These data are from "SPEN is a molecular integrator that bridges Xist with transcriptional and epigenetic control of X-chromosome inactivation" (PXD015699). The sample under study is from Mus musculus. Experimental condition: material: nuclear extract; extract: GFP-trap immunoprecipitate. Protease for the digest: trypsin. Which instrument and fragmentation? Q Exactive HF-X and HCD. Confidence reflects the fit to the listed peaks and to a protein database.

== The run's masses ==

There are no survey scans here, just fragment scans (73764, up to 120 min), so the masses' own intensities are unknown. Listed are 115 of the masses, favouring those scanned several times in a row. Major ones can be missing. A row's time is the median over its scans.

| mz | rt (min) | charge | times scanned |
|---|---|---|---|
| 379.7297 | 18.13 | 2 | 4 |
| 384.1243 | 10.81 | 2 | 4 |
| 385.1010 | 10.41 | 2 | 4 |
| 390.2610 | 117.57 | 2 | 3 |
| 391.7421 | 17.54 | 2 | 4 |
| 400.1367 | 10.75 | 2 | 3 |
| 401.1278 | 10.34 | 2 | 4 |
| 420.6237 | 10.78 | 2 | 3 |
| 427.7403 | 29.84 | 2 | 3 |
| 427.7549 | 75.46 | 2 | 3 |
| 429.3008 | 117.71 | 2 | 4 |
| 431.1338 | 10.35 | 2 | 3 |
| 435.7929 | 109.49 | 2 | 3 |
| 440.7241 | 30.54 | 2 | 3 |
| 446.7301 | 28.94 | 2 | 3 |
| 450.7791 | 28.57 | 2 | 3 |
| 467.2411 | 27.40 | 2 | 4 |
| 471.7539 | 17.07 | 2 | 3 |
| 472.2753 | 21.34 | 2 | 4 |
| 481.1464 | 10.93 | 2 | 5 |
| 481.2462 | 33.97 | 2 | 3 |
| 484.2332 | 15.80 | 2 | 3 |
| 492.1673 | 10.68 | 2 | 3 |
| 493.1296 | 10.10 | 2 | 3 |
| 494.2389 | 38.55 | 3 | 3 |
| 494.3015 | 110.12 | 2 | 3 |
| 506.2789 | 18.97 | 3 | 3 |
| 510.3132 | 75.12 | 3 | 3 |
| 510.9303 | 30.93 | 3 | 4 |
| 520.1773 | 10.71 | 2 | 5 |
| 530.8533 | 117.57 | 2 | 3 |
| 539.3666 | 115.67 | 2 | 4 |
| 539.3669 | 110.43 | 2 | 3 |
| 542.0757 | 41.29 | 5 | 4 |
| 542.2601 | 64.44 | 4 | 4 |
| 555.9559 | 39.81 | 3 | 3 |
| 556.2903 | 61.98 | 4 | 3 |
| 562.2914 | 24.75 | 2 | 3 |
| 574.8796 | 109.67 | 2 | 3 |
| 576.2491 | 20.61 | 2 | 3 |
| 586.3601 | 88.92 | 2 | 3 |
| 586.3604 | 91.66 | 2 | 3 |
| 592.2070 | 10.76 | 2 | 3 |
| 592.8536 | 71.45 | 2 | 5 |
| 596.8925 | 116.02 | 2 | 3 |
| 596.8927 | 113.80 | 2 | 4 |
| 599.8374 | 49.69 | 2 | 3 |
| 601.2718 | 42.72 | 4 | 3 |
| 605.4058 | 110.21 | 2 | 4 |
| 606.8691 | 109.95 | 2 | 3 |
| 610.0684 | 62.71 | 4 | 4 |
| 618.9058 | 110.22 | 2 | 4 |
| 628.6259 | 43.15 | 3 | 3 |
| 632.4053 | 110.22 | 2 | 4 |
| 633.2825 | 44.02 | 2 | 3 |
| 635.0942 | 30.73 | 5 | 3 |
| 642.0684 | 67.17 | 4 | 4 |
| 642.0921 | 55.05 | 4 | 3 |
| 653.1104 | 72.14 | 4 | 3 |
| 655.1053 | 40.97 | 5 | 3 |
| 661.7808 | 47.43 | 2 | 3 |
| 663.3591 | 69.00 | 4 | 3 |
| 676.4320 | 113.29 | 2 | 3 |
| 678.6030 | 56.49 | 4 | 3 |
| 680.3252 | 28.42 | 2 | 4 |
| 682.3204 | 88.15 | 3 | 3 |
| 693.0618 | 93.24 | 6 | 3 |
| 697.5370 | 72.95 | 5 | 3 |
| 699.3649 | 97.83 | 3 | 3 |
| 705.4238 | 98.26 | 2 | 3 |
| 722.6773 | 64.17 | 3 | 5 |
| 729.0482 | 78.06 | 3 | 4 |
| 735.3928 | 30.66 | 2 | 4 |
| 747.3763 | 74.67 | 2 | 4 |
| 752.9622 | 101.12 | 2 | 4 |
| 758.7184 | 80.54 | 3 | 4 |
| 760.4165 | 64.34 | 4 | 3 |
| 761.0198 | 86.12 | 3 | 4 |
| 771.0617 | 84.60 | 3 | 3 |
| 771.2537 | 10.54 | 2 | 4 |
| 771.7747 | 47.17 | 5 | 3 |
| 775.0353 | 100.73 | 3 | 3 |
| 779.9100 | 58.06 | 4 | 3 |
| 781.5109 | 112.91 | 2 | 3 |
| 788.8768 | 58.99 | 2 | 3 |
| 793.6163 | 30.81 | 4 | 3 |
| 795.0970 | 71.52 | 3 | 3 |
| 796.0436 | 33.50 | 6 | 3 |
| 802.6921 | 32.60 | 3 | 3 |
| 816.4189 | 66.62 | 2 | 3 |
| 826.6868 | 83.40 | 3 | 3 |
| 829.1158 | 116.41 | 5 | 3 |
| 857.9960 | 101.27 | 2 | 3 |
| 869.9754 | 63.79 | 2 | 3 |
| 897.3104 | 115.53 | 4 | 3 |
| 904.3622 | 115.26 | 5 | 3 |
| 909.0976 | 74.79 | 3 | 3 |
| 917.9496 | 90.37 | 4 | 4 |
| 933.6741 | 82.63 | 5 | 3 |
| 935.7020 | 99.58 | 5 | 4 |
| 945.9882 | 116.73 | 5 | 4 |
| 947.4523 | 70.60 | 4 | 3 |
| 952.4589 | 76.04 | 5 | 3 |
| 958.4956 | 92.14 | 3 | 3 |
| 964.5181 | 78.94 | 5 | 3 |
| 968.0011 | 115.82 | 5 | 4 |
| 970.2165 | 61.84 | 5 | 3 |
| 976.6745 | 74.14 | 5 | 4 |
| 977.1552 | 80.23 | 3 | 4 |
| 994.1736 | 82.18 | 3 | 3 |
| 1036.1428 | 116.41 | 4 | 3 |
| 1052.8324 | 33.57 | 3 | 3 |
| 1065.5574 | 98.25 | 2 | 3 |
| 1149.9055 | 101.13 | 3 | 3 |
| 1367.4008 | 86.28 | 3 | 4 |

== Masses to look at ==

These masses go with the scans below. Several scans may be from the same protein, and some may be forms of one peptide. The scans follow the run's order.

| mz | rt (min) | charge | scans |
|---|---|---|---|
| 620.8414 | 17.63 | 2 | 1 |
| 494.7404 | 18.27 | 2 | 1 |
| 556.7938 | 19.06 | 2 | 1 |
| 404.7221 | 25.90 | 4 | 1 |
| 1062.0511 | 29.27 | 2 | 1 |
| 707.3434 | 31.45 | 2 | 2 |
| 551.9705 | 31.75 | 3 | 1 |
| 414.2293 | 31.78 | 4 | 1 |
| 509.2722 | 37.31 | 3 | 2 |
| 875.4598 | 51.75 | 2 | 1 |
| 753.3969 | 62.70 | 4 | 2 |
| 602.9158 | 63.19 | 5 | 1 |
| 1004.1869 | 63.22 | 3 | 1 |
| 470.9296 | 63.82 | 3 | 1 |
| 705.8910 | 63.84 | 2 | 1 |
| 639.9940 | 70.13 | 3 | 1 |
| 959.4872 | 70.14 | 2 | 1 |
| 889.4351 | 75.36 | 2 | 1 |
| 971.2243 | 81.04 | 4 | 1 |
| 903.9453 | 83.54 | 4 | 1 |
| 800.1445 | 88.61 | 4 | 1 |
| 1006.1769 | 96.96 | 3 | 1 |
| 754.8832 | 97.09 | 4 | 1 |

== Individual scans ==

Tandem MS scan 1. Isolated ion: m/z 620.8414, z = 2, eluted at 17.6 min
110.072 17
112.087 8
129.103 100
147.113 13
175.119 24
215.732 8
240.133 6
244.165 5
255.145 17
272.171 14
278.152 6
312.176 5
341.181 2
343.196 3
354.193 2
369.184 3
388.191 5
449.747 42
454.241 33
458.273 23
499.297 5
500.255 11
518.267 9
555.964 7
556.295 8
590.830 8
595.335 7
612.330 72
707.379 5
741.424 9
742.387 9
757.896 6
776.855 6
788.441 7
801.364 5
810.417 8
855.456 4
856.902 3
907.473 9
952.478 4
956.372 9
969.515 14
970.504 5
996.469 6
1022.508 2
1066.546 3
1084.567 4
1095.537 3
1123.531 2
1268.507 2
Peptide call: KVDRIENNPR
Estimated probability: 99%
From: Nuclear receptor corepressor 1 (Ncor1, Q60974)
Identified fragments:
m/z 612.330: p-NH3 2+
m/z 449.747: y7 2+
m/z 175.119: y1
m/z 255.145: y2-NH3
m/z 272.171: y2
m/z 969.515: b8
m/z 500.255: y4
m/z 742.387: y6
m/z 741.424: b6
m/z 112.087: imm. R-NH3
m/z 996.469: y8-NH3
m/z 499.297: b4
m/z 952.478: b8-NH3
m/z 855.456: b7
m/z 369.184: y3-NH3
m/z 1066.546: b9
m/z 1095.537: y9-NH3
m/z 343.196: b3

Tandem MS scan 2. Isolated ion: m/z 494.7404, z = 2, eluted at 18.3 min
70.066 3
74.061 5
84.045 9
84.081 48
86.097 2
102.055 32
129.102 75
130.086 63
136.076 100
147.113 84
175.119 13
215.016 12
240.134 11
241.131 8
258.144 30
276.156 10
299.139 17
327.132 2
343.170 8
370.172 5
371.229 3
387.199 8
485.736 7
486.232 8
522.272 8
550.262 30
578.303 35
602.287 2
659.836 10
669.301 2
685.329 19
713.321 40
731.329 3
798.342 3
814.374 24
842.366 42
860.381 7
Peptide call: TREYYEK
Estimated probability: 99%
From: Nuclear receptor corepressor 1 (Ncor1, Q60974)
Identified fragments:
m/z 136.076: imm. Y
m/z 147.113: y1
m/z 129.102: y1-H2O
m/z 130.086: y1-NH3
m/z 84.081: imm. K-NH3
m/z 842.366: b6
m/z 713.321: b5
m/z 102.055: imm. E
m/z 550.262: b4
m/z 258.144: y2-H2O
m/z 814.374: a6
m/z 685.329: a5
m/z 299.139: int YY-CO
m/z 276.156: y2
m/z 84.045: imm. E-H2O
m/z 241.131: b2-NH3
m/z 387.199: b3
m/z 486.232: p-NH3 2+
m/z 485.736: p-H2O 2+
m/z 370.172: b3-NH3
m/z 74.061: a1
m/z 731.329: y5
m/z 327.132: int YY
m/z 602.287: y4

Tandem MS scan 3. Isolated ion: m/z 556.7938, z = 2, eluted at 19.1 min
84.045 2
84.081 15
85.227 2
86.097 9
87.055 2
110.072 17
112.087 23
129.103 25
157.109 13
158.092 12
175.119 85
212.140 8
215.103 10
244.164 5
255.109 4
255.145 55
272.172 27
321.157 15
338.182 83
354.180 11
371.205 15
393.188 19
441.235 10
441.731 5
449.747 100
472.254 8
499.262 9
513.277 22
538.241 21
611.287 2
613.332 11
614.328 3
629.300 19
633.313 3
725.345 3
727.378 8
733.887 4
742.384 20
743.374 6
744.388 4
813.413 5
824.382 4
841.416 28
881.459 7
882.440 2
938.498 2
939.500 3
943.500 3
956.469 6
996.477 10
Relative to scan 1, the neutral mass is about 128.10 Da lighter. Recurring here: scan 1's y1, y2, y6 and y7 2+. Shifted by that mass: scan 1's b3 to 215.103 (b2 here), b4 to 371.205 (b3 here), b6 to 613.332 (b5 here), b7 to 727.378 (b6 here), b8 to 841.416 (b7 here).
Peptide call: VDRIENNPR
Estimated probability: 99%
From: Nuclear receptor corepressor 1 (Ncor1, Q60974)
Identified fragments:
m/z 449.747: y7 2+
m/z 175.119: y1
m/z 255.145: y2-NH3
m/z 841.416: b7
m/z 272.172: y2
m/z 112.087: imm. R-NH3
m/z 513.277: int RIEN
m/z 742.384: y6
m/z 629.300: y5
m/z 371.205: b3
m/z 157.109: y1-H2O
m/z 158.092: y1-NH3
m/z 613.332: b5
m/z 354.180: b3-NH3
m/z 996.477: y8-NH3
m/z 441.235: y7-NH3 2+
m/z 215.103: b2
m/z 86.097: imm. L/I
m/z 727.378: b6
m/z 881.459: y7-NH3
m/z 611.287: y5-H2O
m/z 87.055: imm. N
m/z 84.045: imm. E-H2O

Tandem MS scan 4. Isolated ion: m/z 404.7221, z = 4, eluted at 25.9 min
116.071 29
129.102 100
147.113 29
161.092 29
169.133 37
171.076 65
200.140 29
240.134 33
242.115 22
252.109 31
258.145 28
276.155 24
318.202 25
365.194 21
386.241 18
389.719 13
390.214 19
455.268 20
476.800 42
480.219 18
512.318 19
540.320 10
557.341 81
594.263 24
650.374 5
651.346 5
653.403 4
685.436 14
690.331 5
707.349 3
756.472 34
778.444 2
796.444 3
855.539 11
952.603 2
Peptide call: HNLDNLLQQHKQK
Estimated probability: 99%
From: Nuclear receptor corepressor 1 (Ncor1, Q60974)
Identified fragments:
m/z 129.102: y1-H2O
m/z 252.109: b2
m/z 147.113: y1
m/z 258.145: y2-NH3
m/z 594.263: b5
m/z 365.194: b3
m/z 455.268: y7 2+
m/z 390.214: y6-NH3 2+
m/z 480.219: b4
m/z 386.241: y3-NH3
m/z 540.320: y4
m/z 707.349: b6
m/z 796.444: y6
Probable co-eluting peptide: STAPVAKPLATR [z=3] - y5 557.341, y6 685.436, y7 756.472, y8 855.539

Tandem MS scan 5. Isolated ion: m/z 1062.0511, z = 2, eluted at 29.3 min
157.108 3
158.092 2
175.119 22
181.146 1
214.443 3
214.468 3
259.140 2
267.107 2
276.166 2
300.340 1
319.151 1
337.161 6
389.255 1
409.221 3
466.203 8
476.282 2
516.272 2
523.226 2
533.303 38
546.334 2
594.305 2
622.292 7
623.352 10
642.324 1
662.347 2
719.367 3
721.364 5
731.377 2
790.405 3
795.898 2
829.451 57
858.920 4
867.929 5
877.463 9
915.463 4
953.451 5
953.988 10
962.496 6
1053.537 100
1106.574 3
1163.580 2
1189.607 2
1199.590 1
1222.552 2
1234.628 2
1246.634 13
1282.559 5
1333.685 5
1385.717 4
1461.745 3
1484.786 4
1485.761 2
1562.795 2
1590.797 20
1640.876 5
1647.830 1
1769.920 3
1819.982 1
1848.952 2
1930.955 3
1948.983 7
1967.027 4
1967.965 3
Peptide call: AQHEGVVRGTAGAVQEGSITR
Estimated probability: 99%
From: Nuclear receptor corepressor 1 (Ncor1, Q60974)
Identified fragments:
m/z 1053.537: p-NH3 2+
m/z 829.451: y17 2+
m/z 533.303: y5
m/z 175.119: y1
m/z 1590.797: b16
m/z 1246.634: y13
m/z 953.988: y19-NH3 2+
m/z 877.463: b8
m/z 466.203: b4
m/z 622.292: b6
m/z 1948.983: b20
m/z 962.496: y19 2+
m/z 337.161: b3
m/z 1333.685: b14
m/z 721.364: b7
m/z 867.929: b18 2+
m/z 1640.876: y17-NH3
m/z 858.920: b18-H2O 2+
m/z 1484.786: y15-NH3
m/z 915.463: b19-H2O 2+
m/z 1385.717: y14-NH3
m/z 1461.745: b15
m/z 790.405: y7
m/z 1106.574: b11
m/z 1930.955: b20-H2O
m/z 1769.920: y18-NH3
m/z 157.108: y1-H2O
m/z 259.140: y2-NH3
m/z 1562.795: a16
m/z 276.166: y2
m/z 1189.607: y12
m/z 662.347: y6
m/z 795.898: b16 2+
m/z 1163.580: b12
m/z 476.282: y4
m/z 731.377: b15 2+
m/z 523.226: b5
m/z 1234.628: b13
m/z 158.092: y1-NH3
m/z 516.272: y5-NH3
m/z 267.107: int HE
m/z 1647.830: b17
m/z 389.255: y3
m/z 319.151: b3-H2O

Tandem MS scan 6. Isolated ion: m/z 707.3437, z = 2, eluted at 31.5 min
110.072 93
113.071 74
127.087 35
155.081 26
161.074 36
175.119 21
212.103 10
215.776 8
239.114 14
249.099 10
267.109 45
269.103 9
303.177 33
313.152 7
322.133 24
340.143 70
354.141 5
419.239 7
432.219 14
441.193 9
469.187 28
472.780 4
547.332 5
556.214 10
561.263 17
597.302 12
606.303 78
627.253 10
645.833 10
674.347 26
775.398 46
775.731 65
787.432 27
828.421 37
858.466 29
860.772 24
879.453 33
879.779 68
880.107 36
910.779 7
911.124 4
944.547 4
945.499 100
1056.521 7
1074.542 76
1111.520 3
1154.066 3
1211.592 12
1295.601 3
Peptide call: AMHESALLEEQR
Estimated probability: 99%
From: Nuclear receptor corepressor 1 (Ncor1, Q60974)
Identified fragments:
m/z 945.499: y8
m/z 110.072: imm. H
m/z 606.303: y10 2+
m/z 1074.542: y9
m/z 340.143: b3
m/z 267.109: int HE
m/z 303.177: y2
m/z 858.466: y7
m/z 469.187: b4
m/z 787.432: y6
m/z 674.347: y5
m/z 322.133: b3-H2O
m/z 175.119: y1
m/z 561.263: y4
m/z 239.114: int HE-CO
m/z 432.219: y3
m/z 1211.592: y10
m/z 597.302: y10-H2O 2+
m/z 249.099: int HE-H2O
m/z 556.214: b5
m/z 627.253: b6
m/z 441.193: a4
m/z 354.141: int HES

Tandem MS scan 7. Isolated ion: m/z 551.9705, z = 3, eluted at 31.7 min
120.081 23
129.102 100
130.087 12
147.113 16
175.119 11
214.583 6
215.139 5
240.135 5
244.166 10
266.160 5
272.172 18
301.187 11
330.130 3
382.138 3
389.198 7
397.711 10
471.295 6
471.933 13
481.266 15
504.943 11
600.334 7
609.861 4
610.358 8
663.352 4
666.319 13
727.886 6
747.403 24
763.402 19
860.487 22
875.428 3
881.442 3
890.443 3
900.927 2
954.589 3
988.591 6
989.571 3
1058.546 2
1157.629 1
Peptide call: KAEEAHKIFEGLGPK
Estimated probability: 99%
From: Nuclear receptor corepressor 1 (Ncor1, Q60974)
Identified fragments:
m/z 129.102: y1-H2O
m/z 747.403: y7
m/z 120.081: imm. F
m/z 860.487: y8
m/z 763.402: y14 2+
m/z 147.113: y1
m/z 666.319: b6
m/z 130.087: y1-NH3
m/z 301.187: y3
m/z 244.166: y2
m/z 397.711: b7 2+
m/z 389.198: b7-NH3 2+
m/z 600.334: y6
m/z 471.295: y5
m/z 727.886: y13 2+
m/z 266.160: int HK
m/z 330.130: int AEE

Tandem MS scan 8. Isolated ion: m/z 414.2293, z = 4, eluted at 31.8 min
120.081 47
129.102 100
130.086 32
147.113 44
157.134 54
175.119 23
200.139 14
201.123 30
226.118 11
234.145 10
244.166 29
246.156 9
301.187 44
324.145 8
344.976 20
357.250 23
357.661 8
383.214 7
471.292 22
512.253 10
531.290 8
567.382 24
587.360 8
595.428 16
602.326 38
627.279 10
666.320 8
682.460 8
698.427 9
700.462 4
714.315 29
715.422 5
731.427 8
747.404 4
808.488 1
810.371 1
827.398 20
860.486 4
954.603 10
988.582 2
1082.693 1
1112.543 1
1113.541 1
The same neutral mass as scan 7, in a different charge state and at about the same time. Shared peaks include that scan's b6, y1, y2, y3, y5, y7 and y8.
Peptide call: KAEEAHKIFEGLGPK
Estimated probability: 99%
From: Nuclear receptor corepressor 1 (Ncor1, Q60974)
Identified fragments:
m/z 129.102: y1-H2O
m/z 120.081: imm. F
m/z 147.113: y1
m/z 301.187: y3
m/z 130.086: y1-NH3
m/z 244.166: y2
m/z 471.292: y5
m/z 200.139: b2
m/z 666.320: b6
m/z 747.404: y7
m/z 860.486: y8
m/z 988.582: y9

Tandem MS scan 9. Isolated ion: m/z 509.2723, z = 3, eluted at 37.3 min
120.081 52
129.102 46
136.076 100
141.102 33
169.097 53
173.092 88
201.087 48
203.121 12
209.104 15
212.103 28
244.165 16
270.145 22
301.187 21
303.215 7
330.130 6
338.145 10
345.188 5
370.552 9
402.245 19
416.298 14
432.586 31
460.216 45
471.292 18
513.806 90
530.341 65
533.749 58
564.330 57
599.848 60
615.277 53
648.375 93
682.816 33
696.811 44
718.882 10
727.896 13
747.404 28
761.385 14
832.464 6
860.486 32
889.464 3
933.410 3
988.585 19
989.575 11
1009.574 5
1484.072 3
Against scan 8, the neutral mass is about 128.09 Da lighter. The peaks in common include that scan's y2, y3, y5, y7, y8 and y9.
Peptide call: AEEAHKIFEGLGPK
Estimated probability: 99%
From: Nuclear receptor corepressor 1 (Ncor1, Q60974)
Identified fragments:
m/z 173.092: a2
m/z 120.081: imm. F
m/z 201.087: b2
m/z 129.102: y1-H2O
m/z 860.486: y8
m/z 747.404: y7
m/z 301.187: y3
m/z 988.585: y9
m/z 471.292: y5
m/z 244.165: y2
m/z 338.145: int EAH
m/z 718.882: y13-H2O 2+
m/z 330.130: b3

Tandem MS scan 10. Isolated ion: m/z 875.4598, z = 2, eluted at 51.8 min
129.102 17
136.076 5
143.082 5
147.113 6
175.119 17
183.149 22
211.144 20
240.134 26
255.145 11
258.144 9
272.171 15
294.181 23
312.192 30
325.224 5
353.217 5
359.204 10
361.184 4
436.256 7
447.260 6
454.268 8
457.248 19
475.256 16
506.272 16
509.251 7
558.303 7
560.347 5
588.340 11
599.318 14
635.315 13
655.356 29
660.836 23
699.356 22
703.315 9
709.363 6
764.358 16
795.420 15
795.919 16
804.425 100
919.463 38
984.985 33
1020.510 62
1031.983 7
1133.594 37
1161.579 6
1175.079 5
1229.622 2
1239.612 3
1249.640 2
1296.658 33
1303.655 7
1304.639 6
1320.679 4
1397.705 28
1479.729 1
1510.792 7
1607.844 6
Peptide call: AAPLTYIKQEEFSPR
Estimated probability: 99%
From: Nuclear receptor corepressor 1 (Ncor1, Q60974)
Identified fragments:
m/z 804.425: y13 2+
m/z 1020.510: y8
m/z 1133.594: y9
m/z 1296.658: y10
m/z 312.192: int PLT
m/z 1397.705: y11
m/z 240.134: b3
m/z 294.181: int PLT-H2O
m/z 699.356: y11 2+
m/z 183.149: int PL-CO
m/z 211.144: int PL
m/z 175.119: y1
m/z 475.256: int PLTY
m/z 764.358: y6
m/z 795.919: y13-NH3 2+
m/z 506.272: y4
m/z 272.171: y2
m/z 795.420: y13-H2O 2+
m/z 599.318: b6-H2O
m/z 635.315: y5
m/z 255.145: y2-NH3
m/z 588.340: int PLTYI
m/z 359.204: y3
m/z 454.268: b5
m/z 1510.792: y12
m/z 436.256: b5-H2O
m/z 558.303: b10 2+
m/z 1607.844: y13
m/z 136.076: imm. Y
m/z 325.224: a4
m/z 143.082: b2
m/z 353.217: b4

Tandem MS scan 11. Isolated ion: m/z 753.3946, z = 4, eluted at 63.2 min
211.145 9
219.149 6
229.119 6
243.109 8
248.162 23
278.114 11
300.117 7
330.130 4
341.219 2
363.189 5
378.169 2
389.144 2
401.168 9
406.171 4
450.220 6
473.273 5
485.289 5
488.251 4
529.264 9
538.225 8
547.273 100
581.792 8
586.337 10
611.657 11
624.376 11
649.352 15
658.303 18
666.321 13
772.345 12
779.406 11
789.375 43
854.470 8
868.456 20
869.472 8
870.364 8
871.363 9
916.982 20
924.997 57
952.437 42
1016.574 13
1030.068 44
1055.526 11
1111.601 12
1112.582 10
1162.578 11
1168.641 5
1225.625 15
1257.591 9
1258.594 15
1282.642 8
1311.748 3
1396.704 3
Peptide call: AEEAHKIFEGLGPKVELPLYNQPSDTK
Estimated probability: 99%
From: Nuclear receptor corepressor 1 (Ncor1, Q60974)
Identified fragments:
m/z 547.273: y5
m/z 924.997: b17 2+
m/z 1030.068: b19 2+
m/z 789.375: y7
m/z 952.437: y8
m/z 248.162: y2
m/z 868.456: b16 2+
m/z 658.303: y6-NH3
m/z 1225.625: b11
m/z 649.352: b18 3+
m/z 666.321: b6
m/z 1111.601: b20 2+
m/z 772.345: y7-NH3
m/z 1055.526: b9
m/z 1162.578: y10
m/z 779.406: b7
m/z 278.114: int YN
m/z 211.145: int LP
m/z 529.264: y5-H2O
m/z 401.168: b4
m/z 1282.642: b12
m/z 243.109: int NQ
m/z 581.792: y10 2+
m/z 538.225: b5
m/z 300.117: int PSD
m/z 229.119: int VE
m/z 450.220: y4
m/z 363.189: y3
m/z 406.171: int YNQ
m/z 330.130: b3
m/z 488.251: int PLYN

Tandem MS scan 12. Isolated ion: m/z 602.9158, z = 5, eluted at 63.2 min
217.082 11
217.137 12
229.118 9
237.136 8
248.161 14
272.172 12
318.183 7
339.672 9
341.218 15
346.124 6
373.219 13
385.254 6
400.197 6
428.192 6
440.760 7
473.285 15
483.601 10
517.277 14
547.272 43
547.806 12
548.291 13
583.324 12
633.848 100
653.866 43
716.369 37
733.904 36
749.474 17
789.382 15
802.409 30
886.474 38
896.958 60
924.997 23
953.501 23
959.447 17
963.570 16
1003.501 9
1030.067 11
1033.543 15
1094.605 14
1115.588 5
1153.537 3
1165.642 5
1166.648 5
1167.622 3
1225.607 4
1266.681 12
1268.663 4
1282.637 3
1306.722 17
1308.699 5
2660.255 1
Same neutral mass as scan 11, at another charge and at about the same time. The peaks in common include that scan's b12, b17 2+, b19 2+, y2, y5 and y7.
Peptide call: AEEAHKIFEGLGPKVELPLYNQPSDTK
Estimated probability: 90%
From: Nuclear receptor corepressor 1 (Ncor1, Q60974)
Identified fragments:
m/z 547.272: y5
m/z 924.997: b17 2+
m/z 789.382: y7
m/z 248.161: y2
m/z 1030.067: b19 2+
m/z 1282.637: b12
Probable co-eluting peptide: GLFGLNEGQLR [z=2] - b3 318.183, y4 473.285, y6 716.369, y8 886.474, y9 1033.543

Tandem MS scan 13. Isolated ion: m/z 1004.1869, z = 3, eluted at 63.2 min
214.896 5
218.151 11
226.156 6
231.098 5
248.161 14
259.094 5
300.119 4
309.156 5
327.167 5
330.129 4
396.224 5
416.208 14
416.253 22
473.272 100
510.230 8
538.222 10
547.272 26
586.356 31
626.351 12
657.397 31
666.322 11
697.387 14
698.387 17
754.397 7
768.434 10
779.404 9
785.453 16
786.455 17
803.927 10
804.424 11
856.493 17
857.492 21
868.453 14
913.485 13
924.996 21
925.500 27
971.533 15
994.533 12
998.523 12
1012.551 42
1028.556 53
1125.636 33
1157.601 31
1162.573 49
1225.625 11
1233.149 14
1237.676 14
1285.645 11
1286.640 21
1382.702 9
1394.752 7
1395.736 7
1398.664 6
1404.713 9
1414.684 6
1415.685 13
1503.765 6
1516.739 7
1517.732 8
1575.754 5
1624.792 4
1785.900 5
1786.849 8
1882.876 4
Same neutral mass as scan 12, in a different charge state and at about the same time. Shared peaks include scan 12's b17 2+, y2 and y5.
Peptide call: AEEAHKIFEGLGPKVELPLYNQPSDTK
Estimated probability: 90%
From: Nuclear receptor corepressor 1 (Ncor1, Q60974)
Identified fragments:
m/z 1162.573: y10
m/z 925.500: b17 2+ isotope
m/z 547.272: y5
m/z 924.996: b17 2+
m/z 868.453: b16 2+
m/z 248.161: y2
m/z 666.322: b6
m/z 1225.625: b11
m/z 804.424: b15 2+ isotope
m/z 538.222: b5
m/z 803.927: b15 2+
m/z 779.404: b7
m/z 1404.713: y12
m/z 510.230: a5
m/z 754.397: b14 2+
m/z 1503.765: y13
m/z 330.129: b3
m/z 300.119: int PSD

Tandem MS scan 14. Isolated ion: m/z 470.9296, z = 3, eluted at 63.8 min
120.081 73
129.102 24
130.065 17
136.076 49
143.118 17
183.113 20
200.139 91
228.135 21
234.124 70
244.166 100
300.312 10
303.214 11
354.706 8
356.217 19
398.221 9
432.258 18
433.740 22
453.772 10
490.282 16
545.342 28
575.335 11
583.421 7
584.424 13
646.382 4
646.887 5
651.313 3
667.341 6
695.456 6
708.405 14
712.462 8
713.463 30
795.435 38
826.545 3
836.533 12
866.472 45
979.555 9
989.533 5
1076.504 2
Peptide call: NFGLIASYLERK
Estimated probability: 99%
From: Nuclear receptor corepressor 1 (Ncor1, Q60974)
Identified fragments:
m/z 120.081: imm. F
m/z 234.124: a2
m/z 136.076: imm. Y
m/z 866.472: y7
m/z 795.435: y6
m/z 545.342: y4
m/z 129.102: y1-H2O
m/z 433.740: y7 2+
m/z 432.258: y3
m/z 490.282: y8 2+
m/z 708.405: y5
m/z 303.214: y2
m/z 575.335: y10 2+
m/z 398.221: y6 2+
m/z 979.555: y8
m/z 354.706: y5 2+

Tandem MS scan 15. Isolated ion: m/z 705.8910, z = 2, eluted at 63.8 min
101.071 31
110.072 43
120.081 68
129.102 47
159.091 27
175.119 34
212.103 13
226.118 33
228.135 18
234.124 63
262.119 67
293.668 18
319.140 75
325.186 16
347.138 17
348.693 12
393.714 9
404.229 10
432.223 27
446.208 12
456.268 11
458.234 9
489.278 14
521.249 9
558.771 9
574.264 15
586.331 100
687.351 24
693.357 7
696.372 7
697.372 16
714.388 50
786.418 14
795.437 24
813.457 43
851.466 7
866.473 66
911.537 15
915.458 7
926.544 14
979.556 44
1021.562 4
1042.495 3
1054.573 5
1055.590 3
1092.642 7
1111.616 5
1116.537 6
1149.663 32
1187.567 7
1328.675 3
Same neutral mass as scan 14, at another charge and at about the same time. Shared peaks include that scan's y6, y7 and y8.
Peptide call: NFGLIASYLERK
Estimated probability: 90%
From: Nuclear receptor corepressor 1 (Ncor1, Q60974)
Identified fragments:
m/z 319.140: b3
m/z 120.081: imm. F
m/z 262.119: b2
m/z 866.473: y7
m/z 234.124: a2
m/z 129.102: y1-H2O
m/z 979.556: y8
m/z 1149.663: y10
m/z 432.223: b4
m/z 795.437: y6
m/z 697.372: p-NH3 2+
m/z 404.229: a4
m/z 1092.642: y9

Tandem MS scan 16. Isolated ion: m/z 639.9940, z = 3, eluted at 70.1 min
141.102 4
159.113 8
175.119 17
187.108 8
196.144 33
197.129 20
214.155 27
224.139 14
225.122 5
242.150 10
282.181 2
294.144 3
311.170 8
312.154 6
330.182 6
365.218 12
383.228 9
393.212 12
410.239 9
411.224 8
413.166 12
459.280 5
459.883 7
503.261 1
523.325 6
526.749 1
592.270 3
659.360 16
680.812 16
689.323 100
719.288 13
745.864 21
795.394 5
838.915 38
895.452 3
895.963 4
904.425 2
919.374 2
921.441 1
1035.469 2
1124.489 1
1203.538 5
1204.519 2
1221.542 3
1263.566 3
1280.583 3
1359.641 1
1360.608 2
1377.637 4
Peptide call: QLSVIPPMMFDAEQRR
Estimated probability: 99%
From: Nuclear receptor corepressor 1 (Ncor1, Q60974)
Identified fragments:
m/z 689.323: y11 2+
m/z 838.915: y14 2+
m/z 214.155: a2
m/z 745.864: y12 2+
m/z 175.119: y1
m/z 680.812: y11-NH3 2+
m/z 659.360: y5
m/z 224.139: b2-H2O
m/z 719.288: int PPMMFD
m/z 242.150: b2
m/z 410.239: b4-H2O
m/z 311.170: b3-H2O
m/z 159.113: int SV-CO
m/z 411.224: b4-NH3
m/z 187.108: int SV
m/z 330.182: y5 2+
m/z 523.325: b5-H2O
m/z 312.154: b3-NH3
m/z 795.394: y13 2+
m/z 225.122: b2-NH3
m/z 459.280: y3
m/z 1377.637: y11
m/z 1280.583: y10
m/z 1263.566: y10-NH3
m/z 592.270: y9 2+
m/z 895.452: y15 2+
m/z 1360.608: y11-NH3
m/z 904.425: y7-NH3
m/z 1035.469: y8-NH3
m/z 526.749: y8 2+

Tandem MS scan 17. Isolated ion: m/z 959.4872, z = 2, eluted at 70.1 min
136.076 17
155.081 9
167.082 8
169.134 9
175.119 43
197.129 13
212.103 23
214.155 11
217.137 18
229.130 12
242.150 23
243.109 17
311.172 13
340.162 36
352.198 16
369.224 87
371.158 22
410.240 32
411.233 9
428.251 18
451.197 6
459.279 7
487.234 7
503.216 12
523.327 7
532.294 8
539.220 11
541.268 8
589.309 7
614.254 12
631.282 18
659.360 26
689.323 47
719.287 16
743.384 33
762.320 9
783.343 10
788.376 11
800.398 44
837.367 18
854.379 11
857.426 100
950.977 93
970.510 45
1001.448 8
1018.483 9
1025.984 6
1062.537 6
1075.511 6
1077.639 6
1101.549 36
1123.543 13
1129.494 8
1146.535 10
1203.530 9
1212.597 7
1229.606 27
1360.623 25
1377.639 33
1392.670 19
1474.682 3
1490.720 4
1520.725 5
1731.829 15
Same neutral mass as scan 16, in a different charge state and at about the same time. The peaks in common include that scan's b2, y1, y3, y5, y11 and y11 2+.
Peptide call: QLSVIPPMMFDAEQRR
Estimated probability: 90%
From: Nuclear receptor corepressor 1 (Ncor1, Q60974)
Identified fragments:
m/z 950.977: p-NH3 2+
m/z 689.323: y11 2+
m/z 175.119: y1
m/z 1377.639: y11
m/z 410.240: b4-H2O
m/z 659.360: y5
m/z 1360.623: y11-NH3
m/z 242.150: b2
m/z 428.251: b4
m/z 719.287: int PPMMFD
m/z 311.172: b3-H2O
m/z 214.155: a2
m/z 459.279: y3
m/z 523.327: b5-H2O
m/z 1490.720: y12
Probable co-eluting peptide: MIQNQNAAFQPNQYQMLGGPGGYPPR [z=3] - y3 369.224, b4 487.234, y5 589.309, y7 743.384, y9 857.426, y10 970.510, b9 1018.483, y11 1101.549, b10 1146.535, y12 1229.606, y13 1392.670, y14 1520.725, y16 1731.829

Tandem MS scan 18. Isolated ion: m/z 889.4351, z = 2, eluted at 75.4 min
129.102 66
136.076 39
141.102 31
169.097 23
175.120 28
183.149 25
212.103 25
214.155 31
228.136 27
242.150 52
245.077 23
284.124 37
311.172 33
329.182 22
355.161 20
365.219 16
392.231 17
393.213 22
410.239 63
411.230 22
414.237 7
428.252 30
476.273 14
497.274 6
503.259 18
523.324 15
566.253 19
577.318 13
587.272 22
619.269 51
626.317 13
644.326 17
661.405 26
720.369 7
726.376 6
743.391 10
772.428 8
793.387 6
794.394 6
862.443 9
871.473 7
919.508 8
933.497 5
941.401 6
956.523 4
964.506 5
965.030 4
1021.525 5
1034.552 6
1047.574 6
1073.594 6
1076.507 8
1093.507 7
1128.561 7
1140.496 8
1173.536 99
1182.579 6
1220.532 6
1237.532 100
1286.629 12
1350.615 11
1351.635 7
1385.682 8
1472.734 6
Relative to scan 17, this peptide measures about 140.10 Da lighter. Recurring here: that scan's b2, b4 and y1. Moved by the same mass, divided by the ion's charge: scan 17's y11 to 1237.532 (y10 here), y11 2+ to 619.269 (y10 2+ here), y12 to 1350.615 (y11 here).
Peptide call: QLSVIPPMM[+15.9949]FDAEQR
Estimated probability: 50%
Also possible: QLSVIPPM[+15.9949]MFDAEQR 45%
These differ only in where the modification sits.
From: Nuclear receptor corepressor 1 (Ncor1, Q60974)
Identified fragments for the first candidate:
m/z 1237.532: y10
m/z 1173.536: y10-CH4SO
m/z 410.239: b4-H2O
m/z 242.150: b2
m/z 619.269: y10 2+
m/z 311.172: b3-H2O
m/z 214.155: a2
m/z 428.252: b4
m/z 175.120: y1
m/z 587.272: y10-CH4SO 2+
m/z 411.230: b4-NH3
m/z 329.182: b3
m/z 503.259: y4
m/z 523.324: b5-H2O
m/z 1350.615: y11
m/z 1140.496: y9
m/z 1385.682: y12-CH4SO

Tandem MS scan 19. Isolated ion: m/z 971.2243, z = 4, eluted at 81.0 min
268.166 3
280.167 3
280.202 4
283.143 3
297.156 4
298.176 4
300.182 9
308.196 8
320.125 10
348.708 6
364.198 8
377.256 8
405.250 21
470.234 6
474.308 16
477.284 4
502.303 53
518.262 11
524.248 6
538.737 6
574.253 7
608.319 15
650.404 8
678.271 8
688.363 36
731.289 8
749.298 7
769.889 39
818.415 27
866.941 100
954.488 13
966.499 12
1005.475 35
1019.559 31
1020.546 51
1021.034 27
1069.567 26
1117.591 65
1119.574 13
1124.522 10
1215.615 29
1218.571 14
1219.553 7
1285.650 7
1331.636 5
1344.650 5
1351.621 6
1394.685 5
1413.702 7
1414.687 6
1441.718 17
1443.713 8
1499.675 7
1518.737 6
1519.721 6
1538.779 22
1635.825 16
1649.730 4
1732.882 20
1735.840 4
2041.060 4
Peptide call: SMTSEAAAANAAAAATEEPPPPLPPPPEPISTEPVETSR
Estimated probability: 90%
From: Nuclear receptor corepressor 1 (Ncor1, Q60974)
Identified fragments:
m/z 866.941: y16 2+
m/z 1117.591: y21 2+
m/z 502.303: int PPPPL
m/z 1020.546: y19 2+
m/z 769.889: y14 2+
m/z 688.363: y6
m/z 1005.475: y9
m/z 1215.615: y11
m/z 818.415: y15 2+
m/z 1538.779: y14
m/z 405.250: int PPPL
m/z 1732.882: y16
m/z 1441.718: y13
m/z 1635.825: y15
m/z 608.319: y11 2+
m/z 518.262: int PPPPE
m/z 320.125: b3
m/z 308.196: int PPL
m/z 731.289: b8-H2O
m/z 678.271: b7
m/z 1344.650: y12
m/z 1394.685: y27-H2O 2+
m/z 298.176: int PIS
m/z 280.167: int PIS-H2O

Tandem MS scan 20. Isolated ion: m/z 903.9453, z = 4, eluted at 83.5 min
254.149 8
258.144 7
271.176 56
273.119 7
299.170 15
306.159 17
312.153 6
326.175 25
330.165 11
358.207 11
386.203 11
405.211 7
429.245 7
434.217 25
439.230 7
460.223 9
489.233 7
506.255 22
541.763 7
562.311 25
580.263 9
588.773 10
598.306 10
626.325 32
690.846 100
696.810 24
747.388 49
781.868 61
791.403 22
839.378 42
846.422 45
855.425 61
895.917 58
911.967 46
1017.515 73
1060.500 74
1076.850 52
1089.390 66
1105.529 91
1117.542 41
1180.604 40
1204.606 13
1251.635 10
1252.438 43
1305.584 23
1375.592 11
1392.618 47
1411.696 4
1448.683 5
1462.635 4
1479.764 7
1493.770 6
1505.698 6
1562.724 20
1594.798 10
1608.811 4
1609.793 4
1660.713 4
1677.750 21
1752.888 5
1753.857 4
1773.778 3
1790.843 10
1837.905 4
Peptide call: GAGLSATIARSEHEISEIIDGLSEQENNEKQMR
Estimated probability: 99%
From: Nuclear receptor corepressor 1 (Ncor1, Q60974)
Identified fragments:
m/z 690.846: b14 2+
m/z 1105.529: y29 3+
m/z 1060.500: y18 2+
m/z 1017.515: b20-NH3 2+
m/z 781.868: y13 2+
m/z 855.425: b17 2+
m/z 895.917: y15 2+
m/z 271.176: a4
m/z 747.388: b15 2+
m/z 1392.618: y11
m/z 911.967: b18 2+
m/z 846.422: b17-H2O 2+
m/z 839.378: y14 2+
m/z 626.325: b13 2+
m/z 434.217: y3
m/z 562.311: y4
m/z 696.810: y11 2+
m/z 1305.584: y10
m/z 1677.750: y14
m/z 1562.724: y13
m/z 306.159: y2
m/z 299.170: b4
m/z 1375.592: y11-NH3
m/z 386.203: b5
m/z 358.207: a5
m/z 330.165: int EIS
m/z 588.773: y9 2+
m/z 1251.635: b13
m/z 1790.843: y15
m/z 580.263: y9-NH3 2+
m/z 460.223: y7 2+
m/z 258.144: int EK
m/z 439.230: b6-H2O
m/z 1493.770: b15
m/z 312.153: int EIS-H2O
m/z 1505.698: y12
m/z 1660.713: y14-NH3

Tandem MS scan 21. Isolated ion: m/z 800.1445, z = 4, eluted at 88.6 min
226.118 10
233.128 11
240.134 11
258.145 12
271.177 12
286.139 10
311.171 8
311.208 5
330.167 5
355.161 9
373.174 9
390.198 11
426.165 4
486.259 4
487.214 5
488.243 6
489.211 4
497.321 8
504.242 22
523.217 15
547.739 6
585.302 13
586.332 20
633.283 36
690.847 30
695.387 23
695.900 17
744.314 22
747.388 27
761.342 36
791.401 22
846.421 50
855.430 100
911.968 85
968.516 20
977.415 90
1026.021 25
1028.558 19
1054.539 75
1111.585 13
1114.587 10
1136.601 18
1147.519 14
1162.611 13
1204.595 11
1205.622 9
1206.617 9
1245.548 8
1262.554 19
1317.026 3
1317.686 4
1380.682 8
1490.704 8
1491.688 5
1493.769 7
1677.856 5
Compared with scan 20, this peptide measures about 415.20 Da lighter. Recurring here: that scan's b14 2+, b15, b15 2+, b17 2+ and b18 2+. Moved by the same mass, divided by the ion's charge: that scan's y11 to 977.415 (y8 here), y11 2+ to 489.211 (y8 2+ here), y13 to 1147.519 (y10 here), y14 to 1262.554 (y11 here).
Peptide call: GAGLSATIARSEHEISEIIDGLSEQENNEK
Estimated probability: 90%
From: Nuclear receptor corepressor 1 (Ncor1, Q60974)
Identified fragments:
m/z 855.430: b17 2+
m/z 977.415: y8
m/z 911.968: b18 2+
m/z 1054.539: b21 2+
m/z 846.421: b17-H2O 2+
m/z 761.342: y6
m/z 633.283: y5
m/z 690.847: b14 2+
m/z 747.388: b15 2+
m/z 1026.021: b20 2+
m/z 504.242: y4
m/z 744.314: y6-NH3
m/z 968.516: b19 2+
m/z 1262.554: y11
m/z 1147.519: y10
m/z 258.145: y2-H2O
m/z 390.198: y3
m/z 1114.587: b12
m/z 286.139: int IDG
m/z 373.174: y3-NH3
m/z 1380.682: b14
m/z 1493.769: b15
m/z 487.214: y4-NH3
m/z 330.167: int EIS
m/z 489.211: y8 2+

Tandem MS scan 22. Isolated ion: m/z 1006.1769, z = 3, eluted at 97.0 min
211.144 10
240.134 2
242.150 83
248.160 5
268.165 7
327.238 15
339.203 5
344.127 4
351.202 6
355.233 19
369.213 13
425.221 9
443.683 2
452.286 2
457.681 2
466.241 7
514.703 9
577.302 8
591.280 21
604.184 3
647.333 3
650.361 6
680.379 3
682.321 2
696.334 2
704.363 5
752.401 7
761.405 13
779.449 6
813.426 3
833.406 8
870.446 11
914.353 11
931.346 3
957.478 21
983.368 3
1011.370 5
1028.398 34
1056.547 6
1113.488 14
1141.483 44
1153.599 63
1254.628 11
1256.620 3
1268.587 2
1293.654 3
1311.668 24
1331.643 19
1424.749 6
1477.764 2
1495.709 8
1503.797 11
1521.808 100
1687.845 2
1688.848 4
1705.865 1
Peptide call: AAVIPPMVS[-18.0106]CTP[+15.9949]CNIPIGTPVSGYALYQR
Estimated probability: 50%
Also possible: AAVIPPM[+15.9949]VS[-18.0106]CTPCNIPIGTPVSGYALYQR 20%; AAVIPPM[+15.9949]VSCT[-18.0106]PCNIPIGTPVSGYALYQR 15%
These differ only in where the modification sits.
From: Nuclear receptor corepressor 1 (Ncor1, Q60974)
Identified fragments for the first candidate:
m/z 1521.808: y14
m/z 242.150: b3
m/z 1153.599: y10
m/z 1311.668: y12
m/z 957.478: y8
m/z 355.233: b4
m/z 1331.643: y25 2+
m/z 327.238: a4
m/z 761.405: y14 2+
m/z 369.213: int PIGT
m/z 1503.797: y14-H2O
m/z 870.446: y7
m/z 211.144: int IP
m/z 425.221: int PPMV
m/z 577.302: y10 2+
m/z 1495.709: b15
m/z 268.165: int PIG
m/z 752.401: y14-H2O 2+
m/z 466.241: y3
m/z 779.449: b8
m/z 650.361: y5
m/z 1056.547: y9
m/z 1424.749: y13
m/z 704.363: y13-NH3 2+
m/z 1688.848: b17-H2O isotope
m/z 1293.654: y12-H2O
m/z 813.426: y6
m/z 680.379: b7
m/z 647.333: y12-H2O 2+
m/z 1687.845: b17-H2O
m/z 452.286: b5
m/z 1268.587: b13

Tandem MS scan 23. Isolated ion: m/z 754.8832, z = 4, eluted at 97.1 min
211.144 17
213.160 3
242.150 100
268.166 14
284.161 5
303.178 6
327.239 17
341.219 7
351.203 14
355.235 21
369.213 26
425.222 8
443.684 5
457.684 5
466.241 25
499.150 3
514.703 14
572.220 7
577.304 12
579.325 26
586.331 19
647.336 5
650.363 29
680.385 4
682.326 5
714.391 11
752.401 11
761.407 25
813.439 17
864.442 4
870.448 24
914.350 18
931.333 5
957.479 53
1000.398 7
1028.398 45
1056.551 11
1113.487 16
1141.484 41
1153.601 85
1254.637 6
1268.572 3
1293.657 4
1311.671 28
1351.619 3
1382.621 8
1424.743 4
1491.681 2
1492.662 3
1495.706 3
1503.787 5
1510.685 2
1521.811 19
Peptide call: AAVIPPM[+15.9949]VS[-18.0106]CTPCNIPIGTPVSGYALYQR
Estimated probability: 50%
Also possible: AAVIPPM[+15.9949]VSCT[-18.0106]PCNIPIGTPVSGYALYQR 30%
These differ only in where the modification sits.
From: Nuclear receptor corepressor 1 (Ncor1, Q60974), if the peptide is right
Identified fragments for the first candidate:
m/z 242.150: b3
m/z 1153.601: y10
m/z 957.479: y8
m/z 650.363: y5
m/z 1311.671: y12
m/z 369.213: int PIGT
m/z 579.325: y4
m/z 761.407: y14 2+
m/z 466.241: y3
m/z 870.448: y7
m/z 355.235: b4
m/z 1521.811: y14
m/z 327.239: a4
m/z 211.144: int IP
m/z 268.166: int PIG
m/z 577.304: y10 2+
m/z 1056.551: y9
m/z 752.401: y14-H2O 2+
m/z 1382.621: b14
m/z 303.178: y2
m/z 1254.637: y11
m/z 647.336: y12-H2O 2+
m/z 284.161: int PVS
m/z 1503.787: y14-H2O
m/z 1293.657: y12-H2O
m/z 1424.743: y13
m/z 1495.706: b15
m/z 213.160: int VI

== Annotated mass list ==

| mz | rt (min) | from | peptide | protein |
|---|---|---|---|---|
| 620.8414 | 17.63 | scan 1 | KVDRIENNPR | Ncor1 |
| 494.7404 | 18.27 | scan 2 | TREYYEK | Ncor1 |
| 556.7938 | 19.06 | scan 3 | VDRIENNPR | Ncor1 |
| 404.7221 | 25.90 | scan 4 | HNLDNLLQQHKQK | Ncor1 |
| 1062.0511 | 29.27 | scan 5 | AQHEGVVRGTAGAVQEGSITR | Ncor1 |
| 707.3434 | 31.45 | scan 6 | AMHESALLEEQR | Ncor1 |
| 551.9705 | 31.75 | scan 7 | KAEEAHKIFEGLGPK | Ncor1 |
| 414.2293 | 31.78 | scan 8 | KAEEAHKIFEGLGPK | Ncor1 |
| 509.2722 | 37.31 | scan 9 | AEEAHKIFEGLGPK | Ncor1 |
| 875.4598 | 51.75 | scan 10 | AAPLTYIKQEEFSPR | Ncor1 |
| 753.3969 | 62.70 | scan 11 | AEEAHKIFEGLGPKVELPLYNQPSDTK | Ncor1 |
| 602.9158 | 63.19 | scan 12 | AEEAHKIFEGLGPKVELPLYNQPSDTK | Ncor1 |
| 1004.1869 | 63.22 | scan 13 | AEEAHKIFEGLGPKVELPLYNQPSDTK | Ncor1 |
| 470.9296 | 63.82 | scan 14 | NFGLIASYLERK | Ncor1 |
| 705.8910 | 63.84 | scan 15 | NFGLIASYLERK | Ncor1 |
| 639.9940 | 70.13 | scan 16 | QLSVIPPMMFDAEQRR | Ncor1 |
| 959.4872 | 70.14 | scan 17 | QLSVIPPMMFDAEQRR | Ncor1 |
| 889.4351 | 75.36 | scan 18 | QLSVIPPMM[+15.9949]FDAEQR (site uncertain) | Ncor1 |
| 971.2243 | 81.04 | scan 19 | SMTSEAAAANAAAAATEEPPPPLPPPPEPISTEPVETSR | Ncor1 |
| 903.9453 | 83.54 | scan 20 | GAGLSATIARSEHEISEIIDGLSEQENNEKQMR | Ncor1 |
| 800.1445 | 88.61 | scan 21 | GAGLSATIARSEHEISEIIDGLSEQENNEK | Ncor1 |
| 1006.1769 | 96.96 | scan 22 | AAVIPPMVS[-18.0106]CTP[+15.9949]CNIPIGTPVSGYALYQR (site uncertain) | Ncor1 |
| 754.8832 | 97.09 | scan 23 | AAVIPPM[+15.9949]VS[-18.0106]CTPCNIPIGTPVSGYALYQR (only a guess) | Ncor1, if the peptide is right |

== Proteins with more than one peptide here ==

- Scans 1, 2, 3, 4, 5, 6, 7, 8, 9, 10, 11, 12, 13, 14, 15, 16, 17, 18, 19, 20, 21 and 22: 17 peptides of Nuclear receptor corepressor 1 (Ncor1, Q60974). These scans cover residues 246-273, 321-330, 338-344, 366-414, 458-469, 588-626, 672-684, 946-974, 978-989, 1110-1124 and 1137-1157 of its 2453 residues. Scan 23 may belong here too.